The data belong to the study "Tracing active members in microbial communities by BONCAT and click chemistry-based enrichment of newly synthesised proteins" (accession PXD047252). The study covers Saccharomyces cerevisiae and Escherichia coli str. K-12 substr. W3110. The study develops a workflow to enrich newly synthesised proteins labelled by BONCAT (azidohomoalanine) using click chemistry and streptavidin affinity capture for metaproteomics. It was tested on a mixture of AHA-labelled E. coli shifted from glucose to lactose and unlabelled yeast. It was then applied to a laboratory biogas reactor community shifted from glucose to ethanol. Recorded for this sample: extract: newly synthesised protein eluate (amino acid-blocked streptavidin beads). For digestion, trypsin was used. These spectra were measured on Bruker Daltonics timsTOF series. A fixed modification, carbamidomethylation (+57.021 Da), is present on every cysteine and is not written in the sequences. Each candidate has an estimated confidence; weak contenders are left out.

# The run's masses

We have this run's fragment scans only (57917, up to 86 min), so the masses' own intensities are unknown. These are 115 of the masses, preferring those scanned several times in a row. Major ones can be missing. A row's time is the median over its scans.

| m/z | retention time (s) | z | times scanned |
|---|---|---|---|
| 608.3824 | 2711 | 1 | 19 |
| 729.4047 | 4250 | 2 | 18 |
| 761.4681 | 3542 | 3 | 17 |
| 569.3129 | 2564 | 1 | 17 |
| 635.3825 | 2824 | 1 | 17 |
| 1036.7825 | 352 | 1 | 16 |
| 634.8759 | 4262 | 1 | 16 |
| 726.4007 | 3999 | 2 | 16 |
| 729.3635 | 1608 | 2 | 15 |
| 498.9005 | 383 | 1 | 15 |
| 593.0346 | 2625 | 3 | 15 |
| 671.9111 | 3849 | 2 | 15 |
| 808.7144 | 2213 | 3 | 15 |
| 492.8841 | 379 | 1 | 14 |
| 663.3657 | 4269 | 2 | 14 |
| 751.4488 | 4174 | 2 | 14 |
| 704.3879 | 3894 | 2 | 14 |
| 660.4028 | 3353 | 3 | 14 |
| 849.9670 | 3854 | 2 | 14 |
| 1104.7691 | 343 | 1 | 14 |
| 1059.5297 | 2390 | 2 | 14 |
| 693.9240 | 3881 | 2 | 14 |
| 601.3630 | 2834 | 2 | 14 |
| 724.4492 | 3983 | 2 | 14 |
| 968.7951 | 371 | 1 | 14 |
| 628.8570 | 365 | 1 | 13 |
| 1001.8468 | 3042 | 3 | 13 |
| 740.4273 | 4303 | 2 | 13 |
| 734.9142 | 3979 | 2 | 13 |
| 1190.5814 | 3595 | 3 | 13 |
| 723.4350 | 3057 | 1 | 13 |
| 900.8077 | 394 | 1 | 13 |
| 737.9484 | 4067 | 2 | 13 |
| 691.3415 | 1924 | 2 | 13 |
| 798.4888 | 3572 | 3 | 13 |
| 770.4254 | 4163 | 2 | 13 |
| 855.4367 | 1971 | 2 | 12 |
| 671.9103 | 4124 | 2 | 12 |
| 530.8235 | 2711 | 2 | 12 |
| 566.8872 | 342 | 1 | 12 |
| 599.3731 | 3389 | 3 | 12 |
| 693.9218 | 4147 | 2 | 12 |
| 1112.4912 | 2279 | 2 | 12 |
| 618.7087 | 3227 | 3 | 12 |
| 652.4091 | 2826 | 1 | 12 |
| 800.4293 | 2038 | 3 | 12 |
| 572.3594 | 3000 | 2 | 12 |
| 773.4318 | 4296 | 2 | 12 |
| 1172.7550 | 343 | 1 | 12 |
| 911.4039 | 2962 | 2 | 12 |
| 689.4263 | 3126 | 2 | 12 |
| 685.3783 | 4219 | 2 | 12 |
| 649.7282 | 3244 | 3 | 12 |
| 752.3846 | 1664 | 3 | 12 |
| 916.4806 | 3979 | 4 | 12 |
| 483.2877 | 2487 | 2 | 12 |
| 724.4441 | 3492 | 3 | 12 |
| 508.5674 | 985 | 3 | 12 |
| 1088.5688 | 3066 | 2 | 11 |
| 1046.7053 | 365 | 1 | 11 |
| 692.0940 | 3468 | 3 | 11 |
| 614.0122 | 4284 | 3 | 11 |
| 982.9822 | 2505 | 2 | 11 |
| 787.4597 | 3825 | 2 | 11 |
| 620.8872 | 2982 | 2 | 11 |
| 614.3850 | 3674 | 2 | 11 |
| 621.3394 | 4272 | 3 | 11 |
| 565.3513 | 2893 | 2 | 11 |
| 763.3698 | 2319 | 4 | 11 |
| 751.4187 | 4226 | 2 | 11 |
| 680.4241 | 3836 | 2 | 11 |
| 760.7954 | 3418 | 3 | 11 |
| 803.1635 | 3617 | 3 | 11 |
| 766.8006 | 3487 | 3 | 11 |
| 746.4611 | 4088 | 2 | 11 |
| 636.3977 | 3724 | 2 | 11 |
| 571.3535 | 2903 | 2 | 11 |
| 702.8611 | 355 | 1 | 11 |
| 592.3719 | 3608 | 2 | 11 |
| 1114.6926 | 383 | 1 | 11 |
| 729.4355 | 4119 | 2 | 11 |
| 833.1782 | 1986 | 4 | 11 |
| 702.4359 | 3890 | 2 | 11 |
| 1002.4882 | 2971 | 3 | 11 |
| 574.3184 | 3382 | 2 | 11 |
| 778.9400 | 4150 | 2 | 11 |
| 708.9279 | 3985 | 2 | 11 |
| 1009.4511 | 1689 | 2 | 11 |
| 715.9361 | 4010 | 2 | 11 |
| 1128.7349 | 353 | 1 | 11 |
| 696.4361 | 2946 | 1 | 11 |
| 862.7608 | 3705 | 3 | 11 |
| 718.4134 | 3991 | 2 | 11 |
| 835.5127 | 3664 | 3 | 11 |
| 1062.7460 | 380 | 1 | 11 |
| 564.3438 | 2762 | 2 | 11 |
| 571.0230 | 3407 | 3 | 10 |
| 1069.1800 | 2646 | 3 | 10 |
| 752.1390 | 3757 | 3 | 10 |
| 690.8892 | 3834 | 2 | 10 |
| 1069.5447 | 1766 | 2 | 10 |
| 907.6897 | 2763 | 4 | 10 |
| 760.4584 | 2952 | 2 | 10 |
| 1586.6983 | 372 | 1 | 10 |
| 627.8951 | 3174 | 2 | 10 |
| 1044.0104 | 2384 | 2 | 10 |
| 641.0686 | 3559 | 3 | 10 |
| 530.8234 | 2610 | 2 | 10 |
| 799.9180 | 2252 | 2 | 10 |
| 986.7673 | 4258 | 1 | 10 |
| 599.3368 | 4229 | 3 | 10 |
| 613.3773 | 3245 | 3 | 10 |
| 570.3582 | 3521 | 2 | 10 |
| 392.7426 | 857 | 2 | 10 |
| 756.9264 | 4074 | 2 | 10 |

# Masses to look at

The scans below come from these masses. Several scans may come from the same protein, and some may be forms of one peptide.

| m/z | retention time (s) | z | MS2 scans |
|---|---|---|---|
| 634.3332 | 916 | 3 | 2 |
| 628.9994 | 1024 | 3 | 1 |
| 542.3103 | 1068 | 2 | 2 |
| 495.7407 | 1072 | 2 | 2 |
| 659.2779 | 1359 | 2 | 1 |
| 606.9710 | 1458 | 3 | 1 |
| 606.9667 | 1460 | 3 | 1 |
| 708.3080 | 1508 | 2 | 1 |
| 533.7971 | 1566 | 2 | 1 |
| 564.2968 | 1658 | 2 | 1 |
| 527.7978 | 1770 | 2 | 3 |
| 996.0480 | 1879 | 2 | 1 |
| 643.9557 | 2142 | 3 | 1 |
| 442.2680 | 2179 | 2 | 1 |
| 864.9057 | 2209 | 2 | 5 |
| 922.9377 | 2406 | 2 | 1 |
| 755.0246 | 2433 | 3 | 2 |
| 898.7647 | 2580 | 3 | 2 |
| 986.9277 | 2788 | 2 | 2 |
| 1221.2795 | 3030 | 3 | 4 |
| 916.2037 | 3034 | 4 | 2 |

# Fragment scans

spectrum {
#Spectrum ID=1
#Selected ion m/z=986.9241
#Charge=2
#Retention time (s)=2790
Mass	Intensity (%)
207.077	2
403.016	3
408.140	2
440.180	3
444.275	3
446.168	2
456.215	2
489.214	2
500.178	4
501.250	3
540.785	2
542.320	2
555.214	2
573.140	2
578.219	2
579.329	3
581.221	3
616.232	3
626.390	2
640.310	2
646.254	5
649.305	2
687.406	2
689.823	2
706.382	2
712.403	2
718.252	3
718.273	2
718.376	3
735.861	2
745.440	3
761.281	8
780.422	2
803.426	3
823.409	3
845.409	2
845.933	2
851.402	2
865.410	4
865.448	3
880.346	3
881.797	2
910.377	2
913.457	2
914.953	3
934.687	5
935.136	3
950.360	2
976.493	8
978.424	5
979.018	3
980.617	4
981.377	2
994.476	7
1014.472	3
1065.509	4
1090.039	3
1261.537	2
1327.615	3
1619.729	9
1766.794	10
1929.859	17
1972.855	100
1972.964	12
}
Peptide call: (carb)-YFYEDFAEFDADAAKK
How sure: highly likely, 90%
Protein: Glutamate--tRNA ligase (gltX, P04805)
Ions assigned:
y15	1766.794
y14	1619.729
b5	761.281
b4	646.254
p-NH3^2	978.424
y12	1327.615
y7	718.376
y8	865.448
internal-FYE	440.180
b1	207.077
internal-YED	408.140
a3	489.214
internal-FYED	555.214

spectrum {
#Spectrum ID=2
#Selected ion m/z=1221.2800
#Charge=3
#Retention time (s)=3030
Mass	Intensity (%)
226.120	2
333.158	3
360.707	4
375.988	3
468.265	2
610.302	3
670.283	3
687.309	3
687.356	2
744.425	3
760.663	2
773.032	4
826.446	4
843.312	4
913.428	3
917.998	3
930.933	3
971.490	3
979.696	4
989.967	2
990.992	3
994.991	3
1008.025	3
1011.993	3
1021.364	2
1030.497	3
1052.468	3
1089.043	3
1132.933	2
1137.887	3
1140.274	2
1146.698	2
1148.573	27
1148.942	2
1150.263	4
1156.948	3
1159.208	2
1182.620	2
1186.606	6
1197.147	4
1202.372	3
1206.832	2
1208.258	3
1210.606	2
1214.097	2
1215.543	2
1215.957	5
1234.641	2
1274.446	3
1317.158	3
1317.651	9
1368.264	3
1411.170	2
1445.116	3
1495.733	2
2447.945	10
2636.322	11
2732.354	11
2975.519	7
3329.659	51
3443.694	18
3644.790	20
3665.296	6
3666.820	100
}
Peptide call: FANPQEGSVVFDDQIRGPIEFSNQELDDLIIR
How sure: highly likely, 90%
Protein: Glutamate--tRNA ligase (gltX, P04805)
Ions assigned:
y29	3329.659
y30^3	1148.573
y30	3443.694
y23	2732.354
y22^2 M+1	1317.651
y26	2975.519
y22^2	1317.158
b3	333.158
b6-NH3	670.283
b17^2	930.933
y17^2	1008.025
b6	687.309
y6	744.425
y21-H2O^2	1234.641

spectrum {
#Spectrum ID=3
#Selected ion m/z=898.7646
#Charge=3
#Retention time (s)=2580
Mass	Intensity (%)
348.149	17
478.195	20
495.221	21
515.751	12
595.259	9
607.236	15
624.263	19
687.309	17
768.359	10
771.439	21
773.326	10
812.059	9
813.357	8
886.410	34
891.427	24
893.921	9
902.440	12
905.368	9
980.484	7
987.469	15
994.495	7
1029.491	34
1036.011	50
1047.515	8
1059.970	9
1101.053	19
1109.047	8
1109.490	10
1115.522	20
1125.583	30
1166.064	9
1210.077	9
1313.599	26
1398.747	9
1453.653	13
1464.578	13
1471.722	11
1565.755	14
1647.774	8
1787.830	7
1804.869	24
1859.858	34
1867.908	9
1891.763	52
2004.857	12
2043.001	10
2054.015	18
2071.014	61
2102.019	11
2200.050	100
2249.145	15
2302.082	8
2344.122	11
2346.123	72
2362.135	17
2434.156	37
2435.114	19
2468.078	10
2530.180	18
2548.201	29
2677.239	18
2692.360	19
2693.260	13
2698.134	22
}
Peptide call: FANPQEGSVVFDDQIRGPIEFSNQ
How sure: highly likely, 90%
Protein: Glutamate--tRNA ligase (gltX, P04805)
Ions assigned:
b20	2200.050
b19	2071.014
b19^2	1036.011
b22	2434.156
b10	1029.491
b23	2548.201
y8	891.427
y4	495.221
y4-NH3	478.195
y5	624.263
b19-NH3	2054.015
b23-H2O	2530.180
b6	687.309
y3	348.149
y21	2362.135
y5-NH3	607.236
y9-NH3^2	515.751
b16^2	902.440
y21-H2O	2344.122
b16-NH3^2	893.921
y9	1047.515
b8-H2O	813.357
b15	1647.774

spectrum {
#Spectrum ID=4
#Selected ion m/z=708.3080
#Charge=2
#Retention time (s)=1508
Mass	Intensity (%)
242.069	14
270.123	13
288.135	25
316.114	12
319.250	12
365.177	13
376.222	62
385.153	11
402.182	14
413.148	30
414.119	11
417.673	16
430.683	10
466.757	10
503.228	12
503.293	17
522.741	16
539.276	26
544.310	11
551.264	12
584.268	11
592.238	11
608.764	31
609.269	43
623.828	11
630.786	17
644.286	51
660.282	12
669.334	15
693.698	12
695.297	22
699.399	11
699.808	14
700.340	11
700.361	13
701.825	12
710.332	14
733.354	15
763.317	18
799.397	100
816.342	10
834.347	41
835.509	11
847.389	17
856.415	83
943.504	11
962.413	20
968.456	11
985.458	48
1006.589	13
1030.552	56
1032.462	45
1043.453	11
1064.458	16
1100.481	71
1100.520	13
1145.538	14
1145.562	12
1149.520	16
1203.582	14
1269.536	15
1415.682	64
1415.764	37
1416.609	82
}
Peptide call: EWDEGPYYQTK
How sure: almost certain, 99%
Protein: Glutamate--tRNA ligase (gltX, P04805)
Ions assigned:
y6	799.397
y7	856.415
y9	1100.481
y3	376.222
y8	985.458
b3-H2O	413.148
y4	539.276
a2	288.135
y10-NH3	1269.536

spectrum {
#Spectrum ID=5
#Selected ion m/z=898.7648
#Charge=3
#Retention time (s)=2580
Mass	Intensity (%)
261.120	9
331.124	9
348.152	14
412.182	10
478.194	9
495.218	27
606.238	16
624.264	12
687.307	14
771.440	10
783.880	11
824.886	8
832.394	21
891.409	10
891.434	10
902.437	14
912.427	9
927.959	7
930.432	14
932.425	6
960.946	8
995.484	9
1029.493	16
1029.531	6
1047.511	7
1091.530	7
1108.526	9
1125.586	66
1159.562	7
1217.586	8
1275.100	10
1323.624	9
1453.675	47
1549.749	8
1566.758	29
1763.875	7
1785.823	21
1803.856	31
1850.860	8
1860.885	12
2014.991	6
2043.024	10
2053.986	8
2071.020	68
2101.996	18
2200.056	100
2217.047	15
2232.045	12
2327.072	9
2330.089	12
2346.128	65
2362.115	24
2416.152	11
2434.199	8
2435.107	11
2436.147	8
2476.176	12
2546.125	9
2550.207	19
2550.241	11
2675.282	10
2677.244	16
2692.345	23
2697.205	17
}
The same precursor as scan 3 and at about the same time. The peaks in common include scan 3's b20, b22, y3, y4, y5, y8, y9 and y21.
Peptide call: FANPQEGSVVFDDQIRGPIEFSNQ
How sure: almost certain, 99%
Protein: Glutamate--tRNA ligase (gltX, P04805)
Ions assigned:
b20	2200.056
b19	2071.020
b16	1803.856
y4	495.218
y21	2362.115
b16-H2O	1785.823
b10	1029.493
b6	687.307
b16^2	902.437
b9	930.432
y3	348.152
b17	1860.885
y5	624.264
y22	2476.176
b21-NH3	2330.089
b22-H2O	2416.152
a19	2043.024
internal-PQEG	412.182
y8	891.409
b9-H2O	912.427
y3-NH3	331.124
y4-NH3	478.194
y18-H2O^2	995.484
y2	261.120
b22^2	1217.586
b19-NH3	2053.986
b22	2434.199
y14-NH3^2	824.886
b20-H2O^2	1091.530
b11-NH3	1159.562
y9	1047.511

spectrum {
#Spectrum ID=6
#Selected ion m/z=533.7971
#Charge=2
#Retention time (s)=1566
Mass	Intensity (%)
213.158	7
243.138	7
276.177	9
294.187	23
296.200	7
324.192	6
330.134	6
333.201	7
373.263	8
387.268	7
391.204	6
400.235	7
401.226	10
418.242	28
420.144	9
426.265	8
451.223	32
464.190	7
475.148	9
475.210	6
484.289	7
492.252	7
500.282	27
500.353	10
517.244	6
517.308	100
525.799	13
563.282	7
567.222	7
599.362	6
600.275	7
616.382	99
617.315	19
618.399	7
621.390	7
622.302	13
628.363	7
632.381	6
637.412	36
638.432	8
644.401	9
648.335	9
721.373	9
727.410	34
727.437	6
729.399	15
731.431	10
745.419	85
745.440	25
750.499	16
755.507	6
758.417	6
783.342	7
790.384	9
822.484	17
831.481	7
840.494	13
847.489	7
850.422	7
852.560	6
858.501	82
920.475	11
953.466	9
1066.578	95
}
Peptide call: (pyro)-QPLEVVRDK
How sure: almost certain, 99%
Protein: Glutamate--tRNA ligase (gltX, P04805)
Ions assigned:
y4	517.308
y5	616.382
y6	745.419
y7	858.501
y6-H2O	727.410
b4	451.223
y3	418.242
y4-NH3	500.282
a3	294.187
y7-H2O	840.494
b8	920.475
y3-H2O	400.235
internal-EVVR	484.289
y5-NH3	599.362

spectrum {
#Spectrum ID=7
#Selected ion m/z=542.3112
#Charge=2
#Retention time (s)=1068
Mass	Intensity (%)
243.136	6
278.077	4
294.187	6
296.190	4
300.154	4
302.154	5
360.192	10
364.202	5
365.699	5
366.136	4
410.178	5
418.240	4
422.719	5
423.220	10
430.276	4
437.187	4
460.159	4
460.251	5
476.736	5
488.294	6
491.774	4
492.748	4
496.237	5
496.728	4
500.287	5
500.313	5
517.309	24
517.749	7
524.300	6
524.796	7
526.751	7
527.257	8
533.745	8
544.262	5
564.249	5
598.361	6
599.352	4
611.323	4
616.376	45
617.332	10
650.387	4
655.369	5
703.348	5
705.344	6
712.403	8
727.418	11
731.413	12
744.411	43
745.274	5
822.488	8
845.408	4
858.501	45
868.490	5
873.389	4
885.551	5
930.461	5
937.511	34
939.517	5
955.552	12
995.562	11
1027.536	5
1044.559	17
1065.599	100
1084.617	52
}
Compared with scan 6, this peptide measures about 17.03 Da heavier. Shared peaks include scan 6's y3, y4, y5 and y7. Moved by the same mass: that scan's b8 to 937.511.
Peptide call: QPLEVVRDK
How sure: almost certain, 99%
Protein: Glutamate--tRNA ligase (gltX, P04805)
Ions assigned:
y5	616.376
y7	858.501
b8	937.511
y4	517.309
y8	955.552
y6-H2O	727.418
b7	822.488
y5-H2O	598.361
b8-H2O^2	460.251
y4-NH3	500.287
y3	418.240
y5-NH3	599.352

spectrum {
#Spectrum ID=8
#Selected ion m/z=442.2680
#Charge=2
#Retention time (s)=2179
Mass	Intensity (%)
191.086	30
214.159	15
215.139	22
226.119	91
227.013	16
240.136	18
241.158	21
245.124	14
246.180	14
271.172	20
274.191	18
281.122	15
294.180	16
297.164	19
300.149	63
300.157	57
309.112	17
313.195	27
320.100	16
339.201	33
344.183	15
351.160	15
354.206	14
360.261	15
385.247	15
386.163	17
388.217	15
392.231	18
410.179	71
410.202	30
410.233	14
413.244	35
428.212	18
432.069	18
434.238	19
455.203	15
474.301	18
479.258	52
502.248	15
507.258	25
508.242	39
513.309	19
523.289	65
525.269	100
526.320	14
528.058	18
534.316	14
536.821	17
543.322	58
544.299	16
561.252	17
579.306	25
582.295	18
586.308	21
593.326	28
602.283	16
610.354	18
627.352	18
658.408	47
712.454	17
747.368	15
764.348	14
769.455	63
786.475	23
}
Peptide call: PQLADLVK
How sure: highly likely, 95%
Protein: Glutamate--tRNA ligase (gltX, P04805)
Ions assigned:
b5	525.269
b2	226.119
y7-NH3	769.455
internal-LAD	300.157
y6	658.408
b5-NH3	508.242
b3	339.201
b5-H2O	507.258
y7	786.475
y4	474.301
internal-QLAD	428.212
b4-H2O	392.231
y2	246.180
b4	410.233

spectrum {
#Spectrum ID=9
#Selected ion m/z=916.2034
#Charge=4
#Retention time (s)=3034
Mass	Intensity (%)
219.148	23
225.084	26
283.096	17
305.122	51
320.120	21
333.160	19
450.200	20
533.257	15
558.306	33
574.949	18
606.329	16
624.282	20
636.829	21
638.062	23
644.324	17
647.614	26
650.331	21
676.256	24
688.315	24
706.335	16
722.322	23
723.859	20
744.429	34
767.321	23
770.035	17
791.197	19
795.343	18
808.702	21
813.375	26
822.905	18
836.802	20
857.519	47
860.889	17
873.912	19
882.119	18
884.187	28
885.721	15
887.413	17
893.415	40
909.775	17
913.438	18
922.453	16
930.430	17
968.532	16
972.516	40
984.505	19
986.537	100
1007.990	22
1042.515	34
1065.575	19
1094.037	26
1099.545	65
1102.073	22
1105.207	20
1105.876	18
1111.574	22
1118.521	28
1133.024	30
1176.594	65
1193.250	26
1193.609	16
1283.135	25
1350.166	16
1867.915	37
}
Peptide call: FANPQEGSVVFDDQIRGPIEFSNQELDDLIIR
How sure: about even, 60%
Competing matches: anything else, about even, 40%
Protein: Glutamate--tRNA ligase (gltX, P04805), if the peptide is right
Ions assigned:
y8	986.537
b11	1176.594
y7	857.519
b16-H2O^2	893.415
y6	744.429
b3	333.160
b9	930.430
b17-NH3^2	922.453
y10-NH3^2	606.329
y8-H2O	968.532

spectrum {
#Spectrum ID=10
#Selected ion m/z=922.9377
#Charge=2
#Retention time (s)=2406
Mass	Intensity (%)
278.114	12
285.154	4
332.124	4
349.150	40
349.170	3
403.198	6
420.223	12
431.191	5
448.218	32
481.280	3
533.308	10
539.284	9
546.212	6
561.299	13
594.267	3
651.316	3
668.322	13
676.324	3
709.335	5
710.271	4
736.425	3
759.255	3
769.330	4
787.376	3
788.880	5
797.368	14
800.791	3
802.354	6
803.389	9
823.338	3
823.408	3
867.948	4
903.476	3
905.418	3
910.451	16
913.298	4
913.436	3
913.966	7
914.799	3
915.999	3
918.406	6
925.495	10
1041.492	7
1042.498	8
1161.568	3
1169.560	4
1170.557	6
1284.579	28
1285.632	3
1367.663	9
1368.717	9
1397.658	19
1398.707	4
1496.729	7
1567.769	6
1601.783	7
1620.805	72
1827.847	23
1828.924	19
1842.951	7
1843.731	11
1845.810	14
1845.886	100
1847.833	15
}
Peptide call: YNAVIDQMLEEGTAYK
How sure: almost certain, 99%
Protein: Glutamate--tRNA ligase (gltX, P04805)
Ions assigned:
b3	349.150
b4	448.218
y11	1284.579
y12	1397.658
y8	910.451
y7	797.368
y6	668.322
b5	561.299
b2	278.114
a4	420.223
a5	533.308
y5	539.284
y9 M+1	1042.498
y9	1041.492
y13	1496.729
b8-NH3	918.406
y14	1567.769
b4-NH3	431.191
internal-NAV	285.154
b3-NH3	332.124
y10	1169.560
b6	676.324

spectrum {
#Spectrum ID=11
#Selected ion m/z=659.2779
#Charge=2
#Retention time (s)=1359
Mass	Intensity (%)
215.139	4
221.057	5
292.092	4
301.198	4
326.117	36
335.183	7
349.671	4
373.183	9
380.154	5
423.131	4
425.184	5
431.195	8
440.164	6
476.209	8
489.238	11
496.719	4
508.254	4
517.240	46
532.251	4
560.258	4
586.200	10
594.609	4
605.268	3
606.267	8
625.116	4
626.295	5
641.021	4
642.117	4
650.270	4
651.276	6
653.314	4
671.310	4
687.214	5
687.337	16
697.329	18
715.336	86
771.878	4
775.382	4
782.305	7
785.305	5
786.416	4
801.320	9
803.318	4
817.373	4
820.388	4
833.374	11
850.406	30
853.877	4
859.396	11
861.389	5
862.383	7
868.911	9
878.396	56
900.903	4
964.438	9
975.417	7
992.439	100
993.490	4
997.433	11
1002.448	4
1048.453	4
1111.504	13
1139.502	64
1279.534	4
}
Peptide call: RTDGSPTYNFC
How sure: almost certain, 99%
Protein: Glutamate--tRNA ligase (gltX, P04805)
Ions assigned:
b9	992.439
b7	715.336
b10	1139.502
b8	878.396
b5	517.240
y2	326.117
a8	850.406
b7-H2O	697.329
a7	687.337
a5	489.238
y4-NH3	586.200
b3	373.183
y6	801.320
internal-PTYN	476.209
b8-NH3^2	431.195
b9-NH3	975.417
y3	440.164
internal-YNF	425.184
y3-NH3	423.131
b9^2	496.719
p-H2O^2	650.270

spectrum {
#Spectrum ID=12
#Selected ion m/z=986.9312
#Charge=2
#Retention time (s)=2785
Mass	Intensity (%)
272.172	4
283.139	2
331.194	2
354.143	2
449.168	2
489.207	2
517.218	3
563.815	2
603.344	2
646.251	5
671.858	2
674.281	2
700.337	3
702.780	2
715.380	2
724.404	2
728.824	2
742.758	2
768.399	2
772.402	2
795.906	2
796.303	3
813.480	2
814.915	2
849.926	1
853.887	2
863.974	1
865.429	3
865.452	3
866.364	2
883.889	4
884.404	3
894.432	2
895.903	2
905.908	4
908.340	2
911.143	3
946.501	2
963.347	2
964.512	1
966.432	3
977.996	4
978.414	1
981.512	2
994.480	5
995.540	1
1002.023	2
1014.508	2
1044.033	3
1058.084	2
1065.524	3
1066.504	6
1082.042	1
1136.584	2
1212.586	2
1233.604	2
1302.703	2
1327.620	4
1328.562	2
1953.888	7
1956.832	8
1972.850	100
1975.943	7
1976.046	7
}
The same precursor as scan 1 and at about the same time. The peaks in common include scan 1's b4, y8 and y12.
Peptide call: (carb)-YFYEDFAEFDADAAKK
How sure: highly likely, 85%
Competing matches: anything else, less likely, 15%
Protein: Glutamate--tRNA ligase (gltX, P04805)
Ions assigned:
p	1972.850
y9	994.480
b4	646.251
y15^2	883.889
y12	1327.620
y10	1065.524
y8	865.452
b3	517.218
b2	354.143
y6	603.344
y11	1212.586
b6	908.340
y13^2	728.824
a3	489.207
p-NH3^2	978.414

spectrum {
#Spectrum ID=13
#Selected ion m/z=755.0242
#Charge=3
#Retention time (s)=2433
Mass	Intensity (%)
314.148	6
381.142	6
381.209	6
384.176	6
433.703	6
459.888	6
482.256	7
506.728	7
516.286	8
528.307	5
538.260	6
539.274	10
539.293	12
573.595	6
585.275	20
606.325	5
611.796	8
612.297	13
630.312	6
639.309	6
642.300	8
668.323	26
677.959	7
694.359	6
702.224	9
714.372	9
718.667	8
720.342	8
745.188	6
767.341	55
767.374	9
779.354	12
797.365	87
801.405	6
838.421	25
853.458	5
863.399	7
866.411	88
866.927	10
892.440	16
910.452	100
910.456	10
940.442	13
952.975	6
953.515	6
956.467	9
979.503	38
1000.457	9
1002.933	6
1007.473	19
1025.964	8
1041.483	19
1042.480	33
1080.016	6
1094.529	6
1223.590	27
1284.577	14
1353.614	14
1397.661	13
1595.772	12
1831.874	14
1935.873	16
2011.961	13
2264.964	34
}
Against scan 10, this peptide measures about 418.19 Da heavier. Shared peaks include scan 10's y5, y6, y7, y8, y9, y11 and y12. Shifted by that mass: that scan's b3 to 767.341 (b6 here), b4 to 866.411 (b7 here), b5 to 979.503 (b8 here), b6 to 1094.529 (b9 here).
Peptide call: FDRYNAVIDQMLEEGTAYK
How sure: almost certain, 99%
Protein: Glutamate--tRNA ligase (gltX, P04805)
Ions assigned:
y8	910.452
b7	866.411
y7	797.365
b6	767.341
b8	979.503
y6	668.323
a7	838.421
y10^2	585.275
y9	1041.483
y8-H2O	892.440
b17-H2O	1935.873
y11	1284.577
b11	1353.614
y12	1397.661
b13	1595.772
y7-H2O	779.354
y5	539.274
b10^2	611.796
y4	482.256
b9	1094.529
b7^2	433.703
y3	381.209
b6^2	384.176

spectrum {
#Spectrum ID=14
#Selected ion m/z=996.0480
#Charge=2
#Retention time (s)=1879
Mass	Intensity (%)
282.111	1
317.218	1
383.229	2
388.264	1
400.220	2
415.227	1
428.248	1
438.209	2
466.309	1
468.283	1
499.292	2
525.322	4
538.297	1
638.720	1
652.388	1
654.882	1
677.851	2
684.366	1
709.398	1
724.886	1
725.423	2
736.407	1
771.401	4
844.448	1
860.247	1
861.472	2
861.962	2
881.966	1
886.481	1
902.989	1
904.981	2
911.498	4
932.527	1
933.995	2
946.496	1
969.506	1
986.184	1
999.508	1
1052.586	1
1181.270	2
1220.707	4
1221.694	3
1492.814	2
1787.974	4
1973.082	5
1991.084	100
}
Peptide call: VAVTGAGQSPALDVTVHAIGK
How sure: almost certain, 99%
Protein: Glutamate--tRNA ligase (gltX, P04805)
Ions assigned:
y5	525.322
b9	771.401
y12	1220.707
b19	1787.974
y7	725.423
y15	1492.814
y18^2	861.472
b6	499.292
b7-H2O	538.297
y3	317.218
b8	684.366
b5	428.248
y14-H2O^2	709.398
b12	1052.586

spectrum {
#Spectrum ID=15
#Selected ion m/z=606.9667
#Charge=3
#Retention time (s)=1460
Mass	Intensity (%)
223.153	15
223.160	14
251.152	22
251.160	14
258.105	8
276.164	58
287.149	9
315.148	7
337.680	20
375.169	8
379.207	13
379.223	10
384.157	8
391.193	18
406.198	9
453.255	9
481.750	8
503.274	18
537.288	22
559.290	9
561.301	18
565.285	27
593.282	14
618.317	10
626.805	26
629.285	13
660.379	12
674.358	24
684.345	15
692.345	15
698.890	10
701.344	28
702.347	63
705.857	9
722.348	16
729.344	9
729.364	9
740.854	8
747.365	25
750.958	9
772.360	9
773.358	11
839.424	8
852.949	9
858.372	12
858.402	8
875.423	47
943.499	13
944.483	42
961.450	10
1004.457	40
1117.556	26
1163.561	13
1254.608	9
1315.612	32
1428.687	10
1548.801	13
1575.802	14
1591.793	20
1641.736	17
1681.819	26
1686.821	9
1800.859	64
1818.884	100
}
Peptide call: HLQWHIEQENIDTR
How sure: almost certain, 99%
Protein: Glutamate--tRNA ligase (gltX, P04805)
Ions assigned:
p	1818.884
b5	702.347
y2	276.164
y7	875.423
b7	944.483
y8	1004.457
b10	1315.612
b4	565.285
y13	1681.819
y9	1117.556
y6	747.365
a4	537.288
b2	251.152
y3	391.193
a2	223.153
b5-H2O	684.345
b3	379.207
b11	1428.687
y5	618.317
y10	1254.608
y6-H2O	729.344
b11-H2O^2	705.857
b12^2	772.360
internal-EQ	258.105
y7-NH3	858.402

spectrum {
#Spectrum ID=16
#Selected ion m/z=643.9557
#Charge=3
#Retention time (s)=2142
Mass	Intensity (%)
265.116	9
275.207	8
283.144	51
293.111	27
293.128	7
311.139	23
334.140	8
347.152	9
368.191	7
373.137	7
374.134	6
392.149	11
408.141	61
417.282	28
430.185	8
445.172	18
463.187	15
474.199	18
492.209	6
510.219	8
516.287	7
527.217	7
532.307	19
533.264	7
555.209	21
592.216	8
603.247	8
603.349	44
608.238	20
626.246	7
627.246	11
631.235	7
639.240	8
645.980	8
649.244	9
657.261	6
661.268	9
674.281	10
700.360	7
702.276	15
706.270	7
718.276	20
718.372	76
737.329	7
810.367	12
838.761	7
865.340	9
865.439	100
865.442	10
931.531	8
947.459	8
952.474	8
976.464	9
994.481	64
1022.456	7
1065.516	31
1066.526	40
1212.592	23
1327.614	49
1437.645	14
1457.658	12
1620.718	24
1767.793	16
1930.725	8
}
Against scan 1, this peptide measures about 42.99 Da lighter. The peaks in common include scan 1's y7, y8 and y12. Shifted by that mass: scan 1's b5 to 718.276.
Peptide call: YFYEDFAEFDADAAKK
How sure: almost certain, 99%
Protein: Glutamate--tRNA ligase (gltX, P04805)
Ions assigned:
y7	718.372
y9	994.481
internal-YED	408.141
a2	283.144
y12	1327.614
y6	603.349
y10 M+1	1066.526
y10	1065.516
y4	417.282
internal-YE	293.111
y11	1212.592
b2	311.139
internal-FYED	555.209
b5	718.276
y5	532.307
b3	474.199
y14^2	810.367
y8	865.442
y9-H2O	976.464
b6	865.340
internal-YE-CO	265.116
y2	275.207
b4	603.247
internal-DFA	334.140
internal-DADA	373.137
y10^2	533.264
b2-H2O	293.128
y7-H2O	700.360

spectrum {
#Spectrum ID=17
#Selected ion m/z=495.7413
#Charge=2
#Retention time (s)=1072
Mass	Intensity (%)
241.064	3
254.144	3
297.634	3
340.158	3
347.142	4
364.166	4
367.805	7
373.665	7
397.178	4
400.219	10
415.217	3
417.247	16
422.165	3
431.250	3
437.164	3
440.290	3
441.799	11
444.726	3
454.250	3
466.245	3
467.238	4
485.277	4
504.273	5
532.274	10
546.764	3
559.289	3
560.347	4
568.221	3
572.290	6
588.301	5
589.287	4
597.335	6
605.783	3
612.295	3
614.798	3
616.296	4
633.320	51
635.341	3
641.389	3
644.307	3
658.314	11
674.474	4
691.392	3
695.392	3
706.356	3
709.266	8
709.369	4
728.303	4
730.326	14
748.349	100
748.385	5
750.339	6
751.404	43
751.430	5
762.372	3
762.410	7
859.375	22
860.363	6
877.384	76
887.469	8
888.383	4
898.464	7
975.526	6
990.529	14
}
Peptide call: IEDTDLER
How sure: highly likely, 95%
Protein: Glutamate--tRNA ligase (gltX, P04805)
Ions assigned:
y6	748.349
y7	877.384
y5	633.320
y7-H2O	859.375
y3	417.247
y3-NH3	400.219
y4	532.274
y7-NH3	860.363
y5-NH3	616.296

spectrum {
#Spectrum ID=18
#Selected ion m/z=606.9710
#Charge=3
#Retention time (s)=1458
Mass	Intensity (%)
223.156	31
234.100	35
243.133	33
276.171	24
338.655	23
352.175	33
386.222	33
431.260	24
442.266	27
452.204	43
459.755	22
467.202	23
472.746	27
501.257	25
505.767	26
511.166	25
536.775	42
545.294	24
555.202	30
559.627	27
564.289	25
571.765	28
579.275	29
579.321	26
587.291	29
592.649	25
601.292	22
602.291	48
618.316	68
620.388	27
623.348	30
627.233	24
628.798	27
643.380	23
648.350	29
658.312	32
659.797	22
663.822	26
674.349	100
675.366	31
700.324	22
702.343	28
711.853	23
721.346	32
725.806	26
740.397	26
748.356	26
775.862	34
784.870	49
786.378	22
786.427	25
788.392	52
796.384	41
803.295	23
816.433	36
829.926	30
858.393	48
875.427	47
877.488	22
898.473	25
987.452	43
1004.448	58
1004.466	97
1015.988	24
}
Same precursor as scan 15 and at about the same time. Shared peaks include that scan's b5, y2, y5, y7 and y8.
Peptide call: HLQWHIEQENIDTR
How sure: highly likely, 90%
Protein: Glutamate--tRNA ligase (gltX, P04805)
Ions assigned:
a5	674.349
y8	1004.466
y5	618.316
y12^2	784.870
y7-NH3	858.393
y7	875.427
internal-QWH	452.204
y8-NH3	987.452
b8^2	536.775
y12-H2O^2	775.862
b10^2	658.312
a2	223.156
b5	702.343
b7^2	472.746
y2	276.171
y11-H2O^2	711.853
b9^2	601.292

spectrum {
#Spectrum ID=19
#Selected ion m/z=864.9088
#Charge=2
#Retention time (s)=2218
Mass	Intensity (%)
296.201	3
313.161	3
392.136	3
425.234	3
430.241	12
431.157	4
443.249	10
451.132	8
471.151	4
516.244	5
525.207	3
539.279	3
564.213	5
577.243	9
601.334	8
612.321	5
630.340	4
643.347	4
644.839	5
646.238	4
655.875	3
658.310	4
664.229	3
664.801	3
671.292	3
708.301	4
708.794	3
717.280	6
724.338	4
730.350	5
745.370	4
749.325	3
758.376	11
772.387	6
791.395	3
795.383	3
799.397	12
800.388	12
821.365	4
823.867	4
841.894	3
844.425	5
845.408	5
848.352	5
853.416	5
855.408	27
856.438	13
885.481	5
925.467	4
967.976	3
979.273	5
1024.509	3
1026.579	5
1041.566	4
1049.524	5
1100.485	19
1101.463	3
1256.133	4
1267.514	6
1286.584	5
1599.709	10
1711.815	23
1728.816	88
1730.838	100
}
Compared with scan 4, this peptide measures about 313.20 Da heavier. The peaks in common include that scan's y4, y6 and y9.
Peptide call: LSLEWDEGPYYQTK
How sure: more likely than not, 80%
Competing matches: anything else, less likely, 20%
Protein: Glutamate--tRNA ligase (gltX, P04805), if the peptide is right
Ions assigned:
p	1728.816
y9	1100.485
y6	799.397
b4	443.249
y11^2	708.301
y4	539.279
b4-H2O	425.234

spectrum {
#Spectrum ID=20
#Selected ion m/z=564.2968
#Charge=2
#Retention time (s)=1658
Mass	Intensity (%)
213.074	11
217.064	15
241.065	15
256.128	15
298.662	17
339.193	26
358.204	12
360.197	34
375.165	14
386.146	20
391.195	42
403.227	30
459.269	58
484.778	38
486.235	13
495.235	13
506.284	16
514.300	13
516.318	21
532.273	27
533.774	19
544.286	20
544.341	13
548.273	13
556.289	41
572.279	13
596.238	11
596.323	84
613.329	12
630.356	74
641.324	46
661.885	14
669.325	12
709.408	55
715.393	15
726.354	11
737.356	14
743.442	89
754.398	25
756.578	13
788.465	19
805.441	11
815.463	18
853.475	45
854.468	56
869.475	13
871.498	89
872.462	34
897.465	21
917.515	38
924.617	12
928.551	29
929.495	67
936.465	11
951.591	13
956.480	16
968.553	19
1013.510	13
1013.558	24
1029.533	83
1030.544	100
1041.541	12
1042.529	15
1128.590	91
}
Peptide call: PTGYLHVGGAR
How sure: almost certain, 99%
Protein: Glutamate--tRNA ligase (gltX, P04805)
Ions assigned:
y10	1030.544
y6	596.323
y9	929.495
y5	459.269
y7	709.408
y4	360.197
y8	872.462
b5	532.273
y6^2	298.662
b3	256.128
y10-NH3	1013.510
b6	669.325

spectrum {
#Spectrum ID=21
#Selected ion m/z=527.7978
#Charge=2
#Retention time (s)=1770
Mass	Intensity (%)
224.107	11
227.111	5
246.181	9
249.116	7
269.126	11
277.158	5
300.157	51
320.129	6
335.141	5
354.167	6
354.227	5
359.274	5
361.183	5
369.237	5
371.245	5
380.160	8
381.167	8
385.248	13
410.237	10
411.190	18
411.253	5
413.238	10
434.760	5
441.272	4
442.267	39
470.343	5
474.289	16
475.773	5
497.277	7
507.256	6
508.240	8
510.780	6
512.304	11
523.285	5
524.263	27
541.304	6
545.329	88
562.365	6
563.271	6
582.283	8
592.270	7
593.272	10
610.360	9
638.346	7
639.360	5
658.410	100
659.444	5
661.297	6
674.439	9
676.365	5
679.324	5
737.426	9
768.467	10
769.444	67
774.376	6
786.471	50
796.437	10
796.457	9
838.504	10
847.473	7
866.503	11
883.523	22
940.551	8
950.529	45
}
Relative to scan 8, the neutral mass is about 171.06 Da heavier. The peaks in common include scan 8's y2, y4, y6 and y7.
Peptide call: NGPQLADLVK
How sure: almost certain, 99%
Protein: Glutamate--tRNA ligase (gltX, P04805)
Ions assigned:
y6	658.410
y5	545.329
y7-NH3	769.444
internal-LAD	300.157
y7	786.471
y8^2	442.267
y8	883.523
y4	474.289
y8-NH3	866.503
b3	269.126
y7-H2O	768.467
internal-PQLA	410.237
internal-LADL	413.238
y2	246.181
y9	940.551
b4-NH3	380.160
internal-PQLADL	638.346

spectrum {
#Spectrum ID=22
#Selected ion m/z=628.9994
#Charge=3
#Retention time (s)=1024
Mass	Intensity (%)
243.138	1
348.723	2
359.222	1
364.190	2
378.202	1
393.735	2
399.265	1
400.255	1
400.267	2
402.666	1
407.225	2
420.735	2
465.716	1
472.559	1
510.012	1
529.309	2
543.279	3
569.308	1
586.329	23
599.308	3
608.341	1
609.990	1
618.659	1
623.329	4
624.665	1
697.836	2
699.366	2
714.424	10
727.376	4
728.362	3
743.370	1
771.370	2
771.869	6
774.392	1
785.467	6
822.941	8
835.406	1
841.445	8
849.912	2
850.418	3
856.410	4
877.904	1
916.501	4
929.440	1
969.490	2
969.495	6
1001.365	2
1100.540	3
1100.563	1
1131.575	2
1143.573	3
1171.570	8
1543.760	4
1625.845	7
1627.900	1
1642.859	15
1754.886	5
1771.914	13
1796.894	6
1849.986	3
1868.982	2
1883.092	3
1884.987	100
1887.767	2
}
Peptide call: LEALREEQMAKGEKPR
How sure: almost certain, 99%
Protein: Glutamate--tRNA ligase (gltX, P04805)
Ions assigned:
p	1884.987
y5	586.329
y14	1642.859
y15	1771.914
y6	714.424
b10	1171.570
b7	841.445
y14-NH3	1625.845
b8	969.495
y7	785.467
y15-NH3	1754.886
p-NH3^3	623.329
y8	916.501
b9	1100.540
y3	400.267
y4	529.309
b2	243.138
b13^2	743.370
y5-NH3	569.308

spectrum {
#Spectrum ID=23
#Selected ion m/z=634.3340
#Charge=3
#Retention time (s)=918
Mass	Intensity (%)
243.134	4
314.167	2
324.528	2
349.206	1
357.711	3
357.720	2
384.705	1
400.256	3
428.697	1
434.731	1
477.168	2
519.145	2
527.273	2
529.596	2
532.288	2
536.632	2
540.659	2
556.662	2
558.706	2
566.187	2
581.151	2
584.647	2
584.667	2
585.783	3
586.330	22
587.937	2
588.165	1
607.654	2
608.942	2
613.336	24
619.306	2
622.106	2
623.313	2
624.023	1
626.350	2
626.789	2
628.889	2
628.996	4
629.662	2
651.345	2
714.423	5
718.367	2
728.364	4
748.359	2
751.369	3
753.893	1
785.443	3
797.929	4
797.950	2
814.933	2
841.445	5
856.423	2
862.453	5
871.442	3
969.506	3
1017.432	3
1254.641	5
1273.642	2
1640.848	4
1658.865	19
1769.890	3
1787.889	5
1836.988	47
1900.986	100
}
Relative to scan 22, this peptide measures about 16.00 Da heavier. Recurring here: that scan's b2, b7, b8, y5 and y6. Shifted by that mass, divided by the ion's charge: scan 22's b13^2 to 751.369, y14 to 1658.865, y15 to 1787.889.
Peptide call: LEALREEQM(ox)AKGEKPR
How sure: almost certain, 99%
Protein: Glutamate--tRNA ligase (gltX, P04805)
Ions assigned:
p	1900.986
y5	586.330
y14	1658.865
y11-CH4SO	1254.641
y15	1787.889
y6	714.423
b7	841.445
b2	243.134
y14-H2O	1640.848
y15-H2O	1769.890
b10-NH3^2	585.783
b8	969.506
b13^2	751.369
y6^2	357.720
b3	314.167
y6-NH3^2	349.206

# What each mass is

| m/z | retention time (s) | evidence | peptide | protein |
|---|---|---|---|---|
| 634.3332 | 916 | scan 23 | LEALREEQM(ox)AKGEKPR | gltX |
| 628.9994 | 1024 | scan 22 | LEALREEQMAKGEKPR | gltX |
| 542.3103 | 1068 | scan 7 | QPLEVVRDK | gltX |
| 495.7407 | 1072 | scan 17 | IEDTDLER | gltX |
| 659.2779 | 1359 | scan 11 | RTDGSPTYNFC | gltX |
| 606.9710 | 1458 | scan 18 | HLQWHIEQENIDTR | gltX |
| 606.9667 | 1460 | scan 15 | HLQWHIEQENIDTR | gltX |
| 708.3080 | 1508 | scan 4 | EWDEGPYYQTK | gltX |
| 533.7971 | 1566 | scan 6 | (pyro)-QPLEVVRDK | gltX |
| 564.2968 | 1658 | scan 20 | PTGYLHVGGAR | gltX |
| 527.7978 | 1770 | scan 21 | NGPQLADLVK | gltX |
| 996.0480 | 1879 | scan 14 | VAVTGAGQSPALDVTVHAIGK | gltX |
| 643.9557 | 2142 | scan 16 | YFYEDFAEFDADAAKK | gltX |
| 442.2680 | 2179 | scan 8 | PQLADLVK | gltX |
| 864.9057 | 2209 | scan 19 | LSLEWDEGPYYQTK (uncertain) | gltX, if the peptide is right |
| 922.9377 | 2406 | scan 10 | YNAVIDQMLEEGTAYK | gltX |
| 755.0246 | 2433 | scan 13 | FDRYNAVIDQMLEEGTAYK | gltX |
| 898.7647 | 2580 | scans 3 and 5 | FANPQEGSVVFDDQIRGPIEFSNQ | gltX |
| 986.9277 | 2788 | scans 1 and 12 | (carb)-YFYEDFAEFDADAAKK | gltX |
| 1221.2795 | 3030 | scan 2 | FANPQEGSVVFDDQIRGPIEFSNQELDDLIIR | gltX |
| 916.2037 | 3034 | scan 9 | FANPQEGSVVFDDQIRGPIEFSNQELDDLIIR (uncertain) | gltX, if the peptide is right |

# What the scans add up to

- Scans 1, 2, 3, 4, 5, 6, 7, 8, 10, 11, 12, 13, 14, 15, 16, 17, 18, 20, 21, 22 and 23: 15 peptides of Glutamate--tRNA ligase (gltX, P04805). These scans cover residues 11-21, 41-48, 67-77, 79-97, 105-120, 142-184, 322-345, 363-378, 386-394 and 430-450 of its 471 residues. Scans 9 and 19 may belong here too.